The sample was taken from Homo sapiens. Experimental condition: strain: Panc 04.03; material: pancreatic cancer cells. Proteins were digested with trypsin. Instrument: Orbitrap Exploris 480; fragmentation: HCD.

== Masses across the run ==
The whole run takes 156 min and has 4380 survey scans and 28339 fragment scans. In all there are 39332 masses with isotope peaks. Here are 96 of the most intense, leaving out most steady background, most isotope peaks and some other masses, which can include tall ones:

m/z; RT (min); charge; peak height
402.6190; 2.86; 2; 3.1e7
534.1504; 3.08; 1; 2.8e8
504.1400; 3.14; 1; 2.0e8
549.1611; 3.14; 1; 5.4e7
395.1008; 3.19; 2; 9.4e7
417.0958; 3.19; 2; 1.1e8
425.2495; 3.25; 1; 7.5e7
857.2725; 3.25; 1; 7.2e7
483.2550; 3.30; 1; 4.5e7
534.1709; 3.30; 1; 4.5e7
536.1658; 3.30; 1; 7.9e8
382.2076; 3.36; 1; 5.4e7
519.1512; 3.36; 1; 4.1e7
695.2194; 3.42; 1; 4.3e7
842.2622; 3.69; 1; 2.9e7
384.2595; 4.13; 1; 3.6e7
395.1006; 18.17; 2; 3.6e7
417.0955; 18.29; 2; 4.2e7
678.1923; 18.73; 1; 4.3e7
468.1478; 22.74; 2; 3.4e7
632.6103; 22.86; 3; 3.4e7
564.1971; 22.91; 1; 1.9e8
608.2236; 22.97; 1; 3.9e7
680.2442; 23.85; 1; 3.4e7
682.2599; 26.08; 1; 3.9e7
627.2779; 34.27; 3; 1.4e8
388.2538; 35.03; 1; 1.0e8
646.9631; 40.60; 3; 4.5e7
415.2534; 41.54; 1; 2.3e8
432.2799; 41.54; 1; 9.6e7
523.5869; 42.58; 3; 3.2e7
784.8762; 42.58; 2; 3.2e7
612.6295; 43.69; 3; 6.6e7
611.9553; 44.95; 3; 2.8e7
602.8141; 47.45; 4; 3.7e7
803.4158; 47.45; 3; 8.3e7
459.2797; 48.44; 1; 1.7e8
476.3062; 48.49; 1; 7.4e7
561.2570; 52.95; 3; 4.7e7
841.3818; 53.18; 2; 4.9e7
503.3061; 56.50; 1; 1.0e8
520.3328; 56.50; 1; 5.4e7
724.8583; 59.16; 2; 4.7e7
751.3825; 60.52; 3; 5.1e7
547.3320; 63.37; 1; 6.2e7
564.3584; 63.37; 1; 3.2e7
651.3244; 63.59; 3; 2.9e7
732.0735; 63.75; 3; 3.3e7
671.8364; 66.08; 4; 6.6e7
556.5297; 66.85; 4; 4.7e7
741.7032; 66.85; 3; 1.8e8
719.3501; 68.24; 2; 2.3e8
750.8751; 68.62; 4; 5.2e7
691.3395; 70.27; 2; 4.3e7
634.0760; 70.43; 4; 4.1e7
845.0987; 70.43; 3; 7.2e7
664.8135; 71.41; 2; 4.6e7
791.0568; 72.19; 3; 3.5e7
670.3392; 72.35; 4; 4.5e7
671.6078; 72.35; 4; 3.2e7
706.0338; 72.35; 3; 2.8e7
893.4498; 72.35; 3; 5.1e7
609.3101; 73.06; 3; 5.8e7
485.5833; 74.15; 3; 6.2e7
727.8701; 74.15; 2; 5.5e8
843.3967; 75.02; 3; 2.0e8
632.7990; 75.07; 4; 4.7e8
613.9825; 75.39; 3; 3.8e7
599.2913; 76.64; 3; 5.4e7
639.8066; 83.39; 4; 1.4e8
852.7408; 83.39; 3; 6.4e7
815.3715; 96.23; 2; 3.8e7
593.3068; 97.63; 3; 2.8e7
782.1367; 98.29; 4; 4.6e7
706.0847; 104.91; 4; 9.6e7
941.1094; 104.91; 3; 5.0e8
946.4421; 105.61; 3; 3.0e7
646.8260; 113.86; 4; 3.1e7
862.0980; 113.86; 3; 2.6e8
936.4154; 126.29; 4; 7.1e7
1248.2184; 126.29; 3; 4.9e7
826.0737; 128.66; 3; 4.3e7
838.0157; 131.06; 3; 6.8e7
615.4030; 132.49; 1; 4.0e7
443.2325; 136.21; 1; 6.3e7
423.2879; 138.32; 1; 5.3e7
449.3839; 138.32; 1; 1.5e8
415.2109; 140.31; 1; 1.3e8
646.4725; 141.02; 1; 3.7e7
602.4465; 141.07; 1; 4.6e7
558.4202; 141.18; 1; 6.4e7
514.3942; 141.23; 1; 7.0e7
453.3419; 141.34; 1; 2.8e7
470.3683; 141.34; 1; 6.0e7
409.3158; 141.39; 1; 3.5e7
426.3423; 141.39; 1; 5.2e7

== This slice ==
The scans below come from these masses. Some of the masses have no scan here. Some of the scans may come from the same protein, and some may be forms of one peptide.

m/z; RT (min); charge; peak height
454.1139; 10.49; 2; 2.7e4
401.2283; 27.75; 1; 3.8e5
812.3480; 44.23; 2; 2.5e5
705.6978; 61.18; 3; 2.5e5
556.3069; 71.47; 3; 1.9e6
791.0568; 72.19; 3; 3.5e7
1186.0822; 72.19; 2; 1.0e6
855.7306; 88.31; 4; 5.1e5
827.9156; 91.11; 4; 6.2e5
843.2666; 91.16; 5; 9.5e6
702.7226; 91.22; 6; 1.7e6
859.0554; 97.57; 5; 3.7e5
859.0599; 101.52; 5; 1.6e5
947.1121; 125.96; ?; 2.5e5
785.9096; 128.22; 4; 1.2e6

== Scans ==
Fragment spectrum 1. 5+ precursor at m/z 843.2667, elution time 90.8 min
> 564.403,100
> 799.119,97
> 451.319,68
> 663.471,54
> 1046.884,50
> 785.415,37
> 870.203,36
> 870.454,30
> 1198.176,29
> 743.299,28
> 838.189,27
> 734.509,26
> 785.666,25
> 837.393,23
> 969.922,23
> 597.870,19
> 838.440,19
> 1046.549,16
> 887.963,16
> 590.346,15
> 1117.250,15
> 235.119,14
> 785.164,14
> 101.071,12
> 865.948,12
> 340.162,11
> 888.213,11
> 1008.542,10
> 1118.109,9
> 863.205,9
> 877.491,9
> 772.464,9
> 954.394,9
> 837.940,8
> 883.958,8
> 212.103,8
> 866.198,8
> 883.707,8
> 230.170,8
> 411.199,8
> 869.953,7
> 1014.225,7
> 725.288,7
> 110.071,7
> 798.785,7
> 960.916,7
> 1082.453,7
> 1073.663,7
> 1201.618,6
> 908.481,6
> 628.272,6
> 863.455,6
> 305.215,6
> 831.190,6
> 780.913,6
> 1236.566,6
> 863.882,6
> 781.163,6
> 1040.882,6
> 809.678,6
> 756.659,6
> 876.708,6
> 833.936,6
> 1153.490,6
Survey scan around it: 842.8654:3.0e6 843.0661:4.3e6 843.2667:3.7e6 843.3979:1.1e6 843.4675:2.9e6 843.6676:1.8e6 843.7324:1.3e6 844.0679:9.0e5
Peak labels: 451.32 y1 +K[TMTpro] | 564.40 y2 +L | 663.47 y3 +V | 734.51 y4 +A | 1073.66 y7 +PNQ | 908.48 y13++ | 597.87 b5++ | 1198.18 b12++ | 799.12 b12+++ | 1046.55 b18+++ | 340.16 internal-PNQ | 411.20 internal-PNQA | 628.27 internal-PHTYE | 743.30 internal-PHTYED | 101.07 imm Q | 110.07 imm H | 305.22 whole tag | 1046.88 b18+++ M+1
Proposed peptide: [TMTpro]-SEQLK[TMTpro]PLK[TMTpro]TY[Phospho]VDPHTYEDPNQAVLK[TMTpro] picked at isotope +2
Match probability: 0.85

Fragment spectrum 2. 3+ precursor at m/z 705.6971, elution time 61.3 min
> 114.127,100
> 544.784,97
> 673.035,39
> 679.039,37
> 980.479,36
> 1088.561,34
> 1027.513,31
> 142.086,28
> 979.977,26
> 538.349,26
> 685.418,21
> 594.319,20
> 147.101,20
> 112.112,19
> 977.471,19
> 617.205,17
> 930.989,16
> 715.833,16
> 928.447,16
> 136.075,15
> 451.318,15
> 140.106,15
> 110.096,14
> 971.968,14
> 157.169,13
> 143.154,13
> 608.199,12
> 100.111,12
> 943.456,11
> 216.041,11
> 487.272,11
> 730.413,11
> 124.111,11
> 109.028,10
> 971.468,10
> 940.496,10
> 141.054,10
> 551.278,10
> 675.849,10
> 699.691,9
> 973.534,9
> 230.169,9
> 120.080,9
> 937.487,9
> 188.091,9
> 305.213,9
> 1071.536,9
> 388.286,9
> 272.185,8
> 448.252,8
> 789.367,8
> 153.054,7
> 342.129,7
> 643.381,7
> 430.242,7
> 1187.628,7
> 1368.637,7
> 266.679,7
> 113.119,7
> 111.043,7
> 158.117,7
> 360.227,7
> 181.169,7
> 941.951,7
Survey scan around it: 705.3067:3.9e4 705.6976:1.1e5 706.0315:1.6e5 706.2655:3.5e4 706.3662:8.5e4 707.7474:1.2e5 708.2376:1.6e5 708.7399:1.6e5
Peak labels: 451.32 y1 +K[TMTpro] | 538.35 y2 +S | 685.42 y3 +F | 928.45 y4 +Y[Phospho] | 1027.51 y5 +V | 1368.64 y8 +PED | 266.68 b2++ +[TMTpro]-AR | 973.53 b6 | 487.27 b6++ | 1088.56 b7 +D | 544.78 b7++ | 1187.63 b8 +V | 594.32 b8++ | 715.83 b9++ +Y[Phospho] | 789.37 b10++ +F | 643.38 b3-NH3 | 730.41 b4-NH3 | 1071.54 b7-NH3 | 673.04 parent-H3PO4+++ | 699.69 parent-H2O+++ | 342.13 internal-PED | 120.08 imm F | 136.08 imm Y | 216.04 imm Y(ph) | 305.21 whole tag
Proposed peptide: [TMTpro]-ARQSPEDVY[Phospho]FSK[TMTpro]
Match probability: 0.99

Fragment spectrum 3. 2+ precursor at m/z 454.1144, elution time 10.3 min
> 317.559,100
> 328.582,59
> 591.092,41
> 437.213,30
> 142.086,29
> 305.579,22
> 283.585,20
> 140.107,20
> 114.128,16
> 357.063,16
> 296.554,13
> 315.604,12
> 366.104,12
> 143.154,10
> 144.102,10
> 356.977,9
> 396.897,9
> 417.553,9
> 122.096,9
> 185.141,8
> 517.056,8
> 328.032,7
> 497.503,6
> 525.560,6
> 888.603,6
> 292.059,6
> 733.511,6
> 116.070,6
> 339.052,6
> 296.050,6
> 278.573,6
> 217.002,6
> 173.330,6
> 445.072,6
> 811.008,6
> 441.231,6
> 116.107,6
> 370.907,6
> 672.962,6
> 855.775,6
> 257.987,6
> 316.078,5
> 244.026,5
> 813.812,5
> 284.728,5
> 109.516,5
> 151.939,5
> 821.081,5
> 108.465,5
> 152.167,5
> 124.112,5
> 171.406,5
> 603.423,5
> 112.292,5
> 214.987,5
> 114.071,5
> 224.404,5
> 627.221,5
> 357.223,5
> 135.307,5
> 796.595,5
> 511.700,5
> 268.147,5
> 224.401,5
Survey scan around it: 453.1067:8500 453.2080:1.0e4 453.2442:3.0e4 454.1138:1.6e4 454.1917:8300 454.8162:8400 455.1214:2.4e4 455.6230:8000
Peak labels: nothing assigned
Proposed peptide: unassigned

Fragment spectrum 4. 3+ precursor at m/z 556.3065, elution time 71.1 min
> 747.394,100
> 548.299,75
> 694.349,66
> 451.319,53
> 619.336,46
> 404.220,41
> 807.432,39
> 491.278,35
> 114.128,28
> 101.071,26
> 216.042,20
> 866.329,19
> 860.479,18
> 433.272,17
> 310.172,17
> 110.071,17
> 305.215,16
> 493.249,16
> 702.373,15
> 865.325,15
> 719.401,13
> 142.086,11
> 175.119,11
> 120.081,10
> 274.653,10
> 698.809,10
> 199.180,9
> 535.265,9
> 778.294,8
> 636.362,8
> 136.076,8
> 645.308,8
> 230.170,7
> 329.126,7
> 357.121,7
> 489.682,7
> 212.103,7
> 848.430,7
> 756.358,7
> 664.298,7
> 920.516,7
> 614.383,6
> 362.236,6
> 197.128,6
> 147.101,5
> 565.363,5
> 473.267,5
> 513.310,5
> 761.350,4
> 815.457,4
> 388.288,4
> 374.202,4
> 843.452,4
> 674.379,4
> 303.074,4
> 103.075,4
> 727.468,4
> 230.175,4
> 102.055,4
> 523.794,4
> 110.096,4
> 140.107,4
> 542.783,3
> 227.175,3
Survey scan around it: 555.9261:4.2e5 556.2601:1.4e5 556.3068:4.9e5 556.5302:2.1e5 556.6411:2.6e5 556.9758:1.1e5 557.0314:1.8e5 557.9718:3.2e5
Peak labels: 451.32 y1 +K[TMTpro] | 694.35 y2 +Y[Phospho] | 807.43 y3 +L | 404.22 y3++ | 920.52 y4 +I | 433.27 b1 +[TMTpro]-Q | 548.30 b2 +D | 619.34 b3 +A | 747.39 b4 +Q | 860.48 b5 +I | 843.45 b5-NH3 | 719.40 a4 | 199.18 internal-IL-CO | 227.18 internal-IL | 329.13 internal-LY[Phospho]-CO | 357.12 internal-LY[Phospho] | 101.07 imm Q | 136.08 imm Y | 216.04 imm Y(ph) | 305.22 whole tag
Proposed peptide: [TMTpro]-QDAQILY[Phospho]K[TMTpro]
Match probability: 0.99

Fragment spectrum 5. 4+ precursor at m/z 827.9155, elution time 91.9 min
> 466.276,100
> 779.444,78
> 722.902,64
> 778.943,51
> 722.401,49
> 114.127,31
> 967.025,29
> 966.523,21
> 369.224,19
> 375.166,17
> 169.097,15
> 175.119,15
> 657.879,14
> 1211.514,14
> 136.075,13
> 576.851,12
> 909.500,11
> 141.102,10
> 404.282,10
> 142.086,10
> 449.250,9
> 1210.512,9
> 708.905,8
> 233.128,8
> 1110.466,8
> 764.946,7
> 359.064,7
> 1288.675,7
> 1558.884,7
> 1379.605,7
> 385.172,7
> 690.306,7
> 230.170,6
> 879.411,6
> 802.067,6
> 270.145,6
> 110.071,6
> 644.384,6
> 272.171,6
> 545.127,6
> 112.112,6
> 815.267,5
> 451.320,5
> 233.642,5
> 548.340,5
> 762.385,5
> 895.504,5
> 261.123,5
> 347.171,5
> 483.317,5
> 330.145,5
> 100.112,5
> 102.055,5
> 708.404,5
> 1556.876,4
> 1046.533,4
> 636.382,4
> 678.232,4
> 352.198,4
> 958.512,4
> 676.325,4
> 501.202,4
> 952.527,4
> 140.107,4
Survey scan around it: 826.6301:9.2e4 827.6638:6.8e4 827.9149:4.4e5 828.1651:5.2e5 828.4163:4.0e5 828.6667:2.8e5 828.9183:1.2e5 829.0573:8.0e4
Peak labels: 175.12 y1 +R | 272.17 y2 +P | 369.22 y3 +P | 466.28 y4 +P | 233.64 y4++ | 636.38 y6 +AV | 879.41 y7 +Y[Phospho] | 1210.51 y10 +TDD | 404.28 b1 +[TMTpro]-V | 483.32 b3++ +K[TMTpro]E | 657.88 b6++ +EGY | 722.40 b7++ +E | 1556.88 b8 +L | 778.94 b8++ | 352.20 y3-NH3 | 449.25 y4-NH3 | 270.15 internal-PAT | 375.17 internal-PYN | 385.17 internal-PATD | 545.13 internal-DDY[Phospho]A | 102.06 imm E | 136.08 imm Y | 722.90 b7++ M+1 | 779.44 b8++ M+1
Proposed peptide: [TMTpro]-VK[TMTpro]EEGYELPYNPATDDY[Phospho]AVPPPR
Match probability: 0.99

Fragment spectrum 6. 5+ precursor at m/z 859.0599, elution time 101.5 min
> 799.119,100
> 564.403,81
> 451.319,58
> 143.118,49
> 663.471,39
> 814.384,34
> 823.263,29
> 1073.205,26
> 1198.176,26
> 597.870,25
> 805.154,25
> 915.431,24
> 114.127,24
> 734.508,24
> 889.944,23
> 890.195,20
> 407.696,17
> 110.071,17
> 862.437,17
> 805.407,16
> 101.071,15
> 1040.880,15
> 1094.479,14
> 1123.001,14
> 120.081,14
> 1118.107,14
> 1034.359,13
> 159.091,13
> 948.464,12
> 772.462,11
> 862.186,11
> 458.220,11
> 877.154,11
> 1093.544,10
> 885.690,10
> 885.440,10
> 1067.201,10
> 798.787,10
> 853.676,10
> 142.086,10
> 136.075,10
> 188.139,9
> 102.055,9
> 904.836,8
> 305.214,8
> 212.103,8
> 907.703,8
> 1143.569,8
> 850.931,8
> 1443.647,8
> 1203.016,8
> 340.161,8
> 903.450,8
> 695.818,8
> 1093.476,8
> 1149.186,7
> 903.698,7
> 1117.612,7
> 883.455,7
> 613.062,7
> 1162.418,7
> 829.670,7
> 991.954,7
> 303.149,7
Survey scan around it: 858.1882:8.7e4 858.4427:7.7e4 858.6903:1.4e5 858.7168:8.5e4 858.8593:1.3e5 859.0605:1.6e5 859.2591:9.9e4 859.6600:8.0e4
Peak labels: 451.32 y1 +K[TMTpro] | 564.40 y2 +L | 663.47 y3 +V | 734.51 y4 +A | 948.46 y13++ | 597.87 b5++ | 613.06 b8+++ +PLK[TMTpro] | 1198.18 b12++ | 799.12 b12+++ | 877.15 b14+++ +PH | 1073.21 b18+++ | 1143.57 b20+++ +PN | 212.10 internal-PN | 340.16 internal-PNQ | 823.26 internal-PHTY[Phospho]ED | 101.07 imm Q | 102.06 imm E | 110.07 imm H | 136.08 imm Y | 305.21 whole tag
Proposed peptide: [TMTpro]-SEQLK[TMTpro]PLK[TMTpro]TY[Phospho]VDPHTY[Phospho]EDPNQAVLK[TMTpro] picked at isotope +1
Match probability: 0.70
Not ruled out: [TMTpro]-SEQLK[TMTpro]PLK[TMTpro]T[Phospho]YVDPHTY[Phospho]EDPNQAVLK[TMTpro] picked at isotope +1 (0.15)

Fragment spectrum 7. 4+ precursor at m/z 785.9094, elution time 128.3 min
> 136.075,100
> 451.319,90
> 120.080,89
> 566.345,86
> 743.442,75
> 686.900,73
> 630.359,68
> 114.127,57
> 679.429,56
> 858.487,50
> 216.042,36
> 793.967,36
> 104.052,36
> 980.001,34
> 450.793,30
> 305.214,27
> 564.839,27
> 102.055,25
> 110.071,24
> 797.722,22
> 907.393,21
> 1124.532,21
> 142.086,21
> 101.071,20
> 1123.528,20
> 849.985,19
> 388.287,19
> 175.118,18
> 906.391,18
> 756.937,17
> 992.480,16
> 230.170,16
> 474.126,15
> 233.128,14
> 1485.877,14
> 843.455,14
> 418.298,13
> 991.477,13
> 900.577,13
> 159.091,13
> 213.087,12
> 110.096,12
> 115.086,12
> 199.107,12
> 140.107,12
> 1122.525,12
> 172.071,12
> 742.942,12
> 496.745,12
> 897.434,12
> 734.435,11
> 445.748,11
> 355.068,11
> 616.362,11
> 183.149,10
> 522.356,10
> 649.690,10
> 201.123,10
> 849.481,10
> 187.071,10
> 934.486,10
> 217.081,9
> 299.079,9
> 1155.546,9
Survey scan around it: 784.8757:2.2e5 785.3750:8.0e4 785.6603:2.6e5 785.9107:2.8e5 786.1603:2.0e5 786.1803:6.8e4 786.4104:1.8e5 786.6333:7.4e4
Peak labels: 451.32 y1 +K[TMTpro] | 566.35 y2 +D | 679.43 y3 +L | 900.58 b2 +[TMTpro]-YK[TMTpro] | 450.79 b2++ | 564.84 b4++ +PM | 630.36 b5++ +M | 686.90 b6++ +I | 1485.88 b7 +I | 743.44 b7++ | 793.97 b8++ +T | 858.49 b9++ +E | 980.00 b10++ +Y[Phospho] | 734.44 b7-H2O++ | 849.48 b9-H2O++ | 172.07 internal-NG | 474.13 internal-TEY[Phospho] | 102.06 imm E | 104.05 imm M | 136.08 imm Y | 216.04 imm Y(ph) | 305.21 whole tag | 849.99 b9-H2O++ M+1
Proposed peptide: [TMTpro]-YK[TMTpro]PMMIITEY[Phospho]MENGALDK[TMTpro] picked at isotope +1
Match probability: 0.98

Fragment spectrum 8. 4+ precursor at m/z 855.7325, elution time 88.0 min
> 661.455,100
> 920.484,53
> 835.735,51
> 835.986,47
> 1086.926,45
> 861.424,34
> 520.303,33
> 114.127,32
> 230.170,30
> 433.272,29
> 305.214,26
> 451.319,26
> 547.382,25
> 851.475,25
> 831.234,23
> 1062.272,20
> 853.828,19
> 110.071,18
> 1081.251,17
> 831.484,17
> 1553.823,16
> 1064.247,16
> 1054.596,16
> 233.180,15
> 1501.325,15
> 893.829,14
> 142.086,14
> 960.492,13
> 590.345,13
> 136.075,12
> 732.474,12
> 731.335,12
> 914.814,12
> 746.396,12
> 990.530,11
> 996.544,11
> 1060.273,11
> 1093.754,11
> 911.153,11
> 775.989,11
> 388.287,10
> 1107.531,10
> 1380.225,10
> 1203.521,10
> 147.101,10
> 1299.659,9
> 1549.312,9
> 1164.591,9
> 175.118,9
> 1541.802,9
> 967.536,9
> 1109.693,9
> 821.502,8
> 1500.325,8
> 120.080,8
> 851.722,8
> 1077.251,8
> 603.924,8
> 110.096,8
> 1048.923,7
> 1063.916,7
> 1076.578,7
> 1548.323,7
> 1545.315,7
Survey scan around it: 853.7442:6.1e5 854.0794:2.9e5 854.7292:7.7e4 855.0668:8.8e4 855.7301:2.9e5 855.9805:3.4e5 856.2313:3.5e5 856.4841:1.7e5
Peak labels: 451.32 y1 +K[TMTpro] | 661.46 y3 +PL | 1093.75 y4 +K[TMTpro] | 547.38 y4++ | 603.92 y5++ +L | 732.47 y7++ +EQ | 775.99 y8++ +S | 853.83 y13+++ | 967.54 y16+++ +PED | 996.54 y17+++ +S | 433.27 b1 +[TMTpro]-Q | 520.30 b2 +S | 746.40 b4 +PE | 861.42 b5 +D | 960.49 b6 +V | 1203.52 b7 +Y[Phospho] | 1107.53 b13++ | 1380.23 b15++ +LK[TMTpro] | 920.48 b15+++ | 990.53 b17+++ +PL | 831.23 parent-H3PO4++++ | 851.48 parent-NH3++++ | 120.08 imm F | 136.08 imm Y | 305.21 whole tag | 831.48 parent-H3PO4++++ M+1 | 851.72 parent-NH3++++ M+1
Proposed peptide: [TMTpro]-QSPEDVY[Phospho]FSK[TMTpro]SEQLK[TMTpro]PLK[TMTpro]
Match probability: 0.99

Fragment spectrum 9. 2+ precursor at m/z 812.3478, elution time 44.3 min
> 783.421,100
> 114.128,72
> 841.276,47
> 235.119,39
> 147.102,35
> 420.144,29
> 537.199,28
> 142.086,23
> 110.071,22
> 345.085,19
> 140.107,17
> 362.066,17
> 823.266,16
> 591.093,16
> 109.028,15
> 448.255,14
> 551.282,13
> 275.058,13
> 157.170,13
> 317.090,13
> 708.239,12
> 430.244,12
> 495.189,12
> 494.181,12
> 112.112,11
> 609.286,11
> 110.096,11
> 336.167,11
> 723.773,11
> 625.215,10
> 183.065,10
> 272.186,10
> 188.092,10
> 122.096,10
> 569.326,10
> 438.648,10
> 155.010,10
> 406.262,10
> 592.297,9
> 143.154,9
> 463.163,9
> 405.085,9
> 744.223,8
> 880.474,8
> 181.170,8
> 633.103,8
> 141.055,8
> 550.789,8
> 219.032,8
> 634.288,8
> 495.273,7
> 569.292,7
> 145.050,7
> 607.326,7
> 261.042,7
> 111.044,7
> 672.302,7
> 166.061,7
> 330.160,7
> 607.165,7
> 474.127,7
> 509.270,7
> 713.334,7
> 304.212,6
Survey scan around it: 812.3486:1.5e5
Peak labels: 607.17 y4 | 744.22 y5 +H | 841.28 y6 +P | 406.26 b1 +[TMTpro]-T | 569.33 b2 +Y | 783.42 b4 +VD | 880.47 b5 +P | 509.27 b6++ +H | 823.27 y6-H2O | 550.79 b7-H2O++ | 672.30 b8-H2O++ | 336.17 internal-PHT | 474.13 internal-TY[Phospho]E | 708.24 internal-PHTY[Phospho]E | 110.07 imm H
Proposed peptide: [TMTpro]-TYVDPHTY[Phospho]ED
Match probability: 0.95

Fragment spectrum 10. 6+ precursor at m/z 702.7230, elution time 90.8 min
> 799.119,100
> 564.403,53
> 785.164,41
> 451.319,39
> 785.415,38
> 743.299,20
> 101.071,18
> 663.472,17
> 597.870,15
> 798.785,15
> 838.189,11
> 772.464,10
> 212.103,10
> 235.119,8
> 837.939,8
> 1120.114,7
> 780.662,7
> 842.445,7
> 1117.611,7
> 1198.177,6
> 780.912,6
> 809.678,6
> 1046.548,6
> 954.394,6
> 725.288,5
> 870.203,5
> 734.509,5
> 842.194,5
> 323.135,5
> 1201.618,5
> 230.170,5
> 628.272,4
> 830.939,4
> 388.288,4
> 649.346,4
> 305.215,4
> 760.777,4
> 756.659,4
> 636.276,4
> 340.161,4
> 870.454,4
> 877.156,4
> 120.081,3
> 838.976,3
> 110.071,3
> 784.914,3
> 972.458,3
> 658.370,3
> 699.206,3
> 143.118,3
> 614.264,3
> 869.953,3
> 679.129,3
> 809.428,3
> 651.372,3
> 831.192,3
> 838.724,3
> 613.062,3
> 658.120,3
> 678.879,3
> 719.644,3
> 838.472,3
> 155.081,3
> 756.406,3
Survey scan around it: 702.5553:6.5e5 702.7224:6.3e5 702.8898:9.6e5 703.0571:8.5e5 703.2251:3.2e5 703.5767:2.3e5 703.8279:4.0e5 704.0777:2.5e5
Peak labels: 451.32 y1 +K[TMTpro] | 564.40 y2 +L | 663.47 y3 +V | 734.51 y4 +A | 649.35 b3 +[TMTpro]-SEQ | 597.87 b5++ +LK[TMTpro] | 613.06 b8+++ +PLK[TMTpro] | 760.78 b11+++ +TY[Phospho]V | 1198.18 b12++ +D | 799.12 b12+++ | 877.16 b14+++ +PH | 1046.55 b18+++ | 212.10 internal-PN | 235.12 internal-PH | 340.16 internal-PNQ | 628.27 internal-PHTYE | 743.30 internal-PHTYED | 101.07 imm Q | 110.07 imm H | 305.22 whole tag
Proposed peptide: [TMTpro]-SEQLK[TMTpro]PLK[TMTpro]TY[Phospho]VDPHTYEDPNQAVLK[TMTpro] picked at isotope +1
Match probability: 0.75
Not ruled out: [TMTpro]-SEQLK[TMTpro]PLK[TMTpro]TYVDPHTY[Phospho]EDPNQAVLK[TMTpro] picked at isotope +1 (0.10)

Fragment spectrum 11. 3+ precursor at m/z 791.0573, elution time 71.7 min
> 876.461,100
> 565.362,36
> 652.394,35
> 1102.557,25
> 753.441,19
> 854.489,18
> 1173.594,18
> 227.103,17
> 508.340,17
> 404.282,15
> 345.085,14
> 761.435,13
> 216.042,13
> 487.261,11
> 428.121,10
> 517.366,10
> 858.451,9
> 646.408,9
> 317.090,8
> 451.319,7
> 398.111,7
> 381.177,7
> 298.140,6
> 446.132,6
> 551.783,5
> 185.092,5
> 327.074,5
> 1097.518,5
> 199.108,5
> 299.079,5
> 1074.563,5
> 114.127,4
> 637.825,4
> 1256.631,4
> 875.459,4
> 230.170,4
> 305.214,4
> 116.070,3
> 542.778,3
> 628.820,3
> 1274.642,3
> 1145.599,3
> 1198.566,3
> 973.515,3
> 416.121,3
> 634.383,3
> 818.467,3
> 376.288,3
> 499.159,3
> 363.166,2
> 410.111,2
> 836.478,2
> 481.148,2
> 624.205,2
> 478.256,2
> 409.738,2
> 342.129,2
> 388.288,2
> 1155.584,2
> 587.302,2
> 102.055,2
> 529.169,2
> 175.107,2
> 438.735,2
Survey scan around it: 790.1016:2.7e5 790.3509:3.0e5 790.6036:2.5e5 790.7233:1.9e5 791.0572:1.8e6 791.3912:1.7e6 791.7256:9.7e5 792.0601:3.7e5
Peak labels: 451.32 y1 +K[TMTpro] | 508.34 y2 +G | 565.36 y3 +G | 652.39 y4 +S | 753.44 y5 +T | 854.49 y6 +T | 1097.52 y7 +Y[Phospho] | 1198.57 y8 +T | 404.28 b1 +[TMTpro]-V | 517.37 b2 +L | 646.41 b3 +E | 761.44 b4 +D | 876.46 b5 +D | 973.52 b6 +P | 1102.56 b7 +E | 1173.59 b8 +A | 1274.64 b9 +T | 634.38 y4-H2O | 836.48 y6-H2O | 858.45 b5-H2O | 1155.58 b8-H2O | 1256.63 b9-H2O | 376.29 a1 | 1074.56 a7 | 1145.60 a8 | 199.11 internal-PE-CO | 227.10 internal-PE | 298.14 internal-PEA | 317.09 internal-TY[Phospho]-CO | 327.07 internal-TY[Phospho]-H2O | 342.13 internal-DPE | 345.09 internal-TY[Phospho] | 398.11 internal-ATY[Phospho]-H2O | 416.12 internal-ATY[Phospho] | 428.12 internal-TY[Phospho]T-H2O | 446.13 internal-TY[Phospho]T | 102.06 imm E | 216.04 imm Y(ph) | 305.21 whole tag
Proposed peptide: [TMTpro]-VLEDDPEATY[Phospho]TTSGGK[TMTpro]
Match probability: 0.99

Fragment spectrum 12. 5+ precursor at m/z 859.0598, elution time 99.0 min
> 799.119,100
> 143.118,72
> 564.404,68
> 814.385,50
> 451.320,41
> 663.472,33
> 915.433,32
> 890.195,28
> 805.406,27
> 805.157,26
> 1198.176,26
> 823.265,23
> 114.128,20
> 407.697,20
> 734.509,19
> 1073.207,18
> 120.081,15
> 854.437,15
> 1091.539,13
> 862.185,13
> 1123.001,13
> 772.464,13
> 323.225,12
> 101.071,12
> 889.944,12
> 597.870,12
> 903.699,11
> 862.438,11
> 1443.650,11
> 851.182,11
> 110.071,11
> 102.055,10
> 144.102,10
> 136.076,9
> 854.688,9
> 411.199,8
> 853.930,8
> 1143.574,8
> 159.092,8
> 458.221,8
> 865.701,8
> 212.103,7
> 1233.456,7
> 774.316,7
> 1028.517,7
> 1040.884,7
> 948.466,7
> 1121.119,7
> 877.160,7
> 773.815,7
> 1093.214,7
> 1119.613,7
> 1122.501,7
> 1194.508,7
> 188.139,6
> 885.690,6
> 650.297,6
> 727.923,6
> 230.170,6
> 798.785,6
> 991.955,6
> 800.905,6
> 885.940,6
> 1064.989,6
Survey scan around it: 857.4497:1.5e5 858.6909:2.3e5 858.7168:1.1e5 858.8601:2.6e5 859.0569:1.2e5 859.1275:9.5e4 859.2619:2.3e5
Peak labels: 451.32 y1 +K[TMTpro] | 564.40 y2 +L | 663.47 y3 +V | 734.51 y4 +A | 948.47 y13++ | 597.87 b5++ | 1198.18 b12++ | 799.12 b12+++ | 877.16 b14+++ +PH | 1073.21 b18+++ | 1143.57 b20+++ +PN | 411.20 internal-PNQA | 823.27 internal-PHTY[Phospho]ED | 101.07 imm Q | 102.06 imm E | 110.07 imm H | 136.08 imm Y
Proposed peptide: [TMTpro]-SEQLK[TMTpro]PLK[TMTpro]TY[Phospho]VDPHTY[Phospho]EDPNQAVLK[TMTpro] picked at isotope +1
Match probability: 0.85

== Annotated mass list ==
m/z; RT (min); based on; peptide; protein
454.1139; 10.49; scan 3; no label; -
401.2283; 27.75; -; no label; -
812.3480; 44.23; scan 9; [TMTpro]-TYVDPHTY[Phospho]ED; EPHA2 (or a close relative)
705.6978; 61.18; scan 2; [TMTpro]-ARQSPEDVY[Phospho]FSK[TMTpro]; EPHA2
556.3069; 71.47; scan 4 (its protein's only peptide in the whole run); [TMTpro]-QDAQILY[Phospho]K[TMTpro]; ANXA3 (rests on one peptide)
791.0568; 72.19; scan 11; [TMTpro]-VLEDDPEATY[Phospho]TTSGGK[TMTpro]; EPHA2
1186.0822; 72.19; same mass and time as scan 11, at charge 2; [TMTpro]-VLEDDPEATY[Phospho]TTSGGK[TMTpro]; EPHA2
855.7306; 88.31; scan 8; [TMTpro]-QSPEDVY[Phospho]FSK[TMTpro]SEQLK[TMTpro]PLK[TMTpro]; EPHA2
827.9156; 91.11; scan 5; [TMTpro]-VK[TMTpro]EEGYELPYNPATDDY[Phospho]AVPPPR; DOK1
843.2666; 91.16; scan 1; [TMTpro]-SEQLK[TMTpro]PLK[TMTpro]TY[Phospho]VDPHTYEDPNQAVLK[TMTpro] picked at isotope +2; EPHA2
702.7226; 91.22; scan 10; [TMTpro]-SEQLK[TMTpro]PLK[TMTpro]TY[Phospho]VDPHTYEDPNQAVLK[TMTpro] picked at isotope +1 (site uncertain); EPHA2
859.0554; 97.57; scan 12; [TMTpro]-SEQLK[TMTpro]PLK[TMTpro]TY[Phospho]VDPHTY[Phospho]EDPNQAVLK[TMTpro] picked at isotope +1; EPHA2
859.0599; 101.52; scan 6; [TMTpro]-SEQLK[TMTpro]PLK[TMTpro]TY[Phospho]VDPHTY[Phospho]EDPNQAVLK[TMTpro] picked at isotope +1 (site uncertain); EPHA2
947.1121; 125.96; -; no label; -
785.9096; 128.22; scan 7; [TMTpro]-YK[TMTpro]PMMIITEY[Phospho]MENGALDK[TMTpro] picked at isotope +1; EPHA2

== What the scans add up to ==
- Scans 1, 2, 6, 7, 8, 9, 10, 11 and 12: 6 peptides of Ephrin type-A receptor 2 (EPHA2, P29317). These scans cover residues 567-603, 685-702 and 763-778 of its 976 residues. 1 of the peptides could also come from a close relative.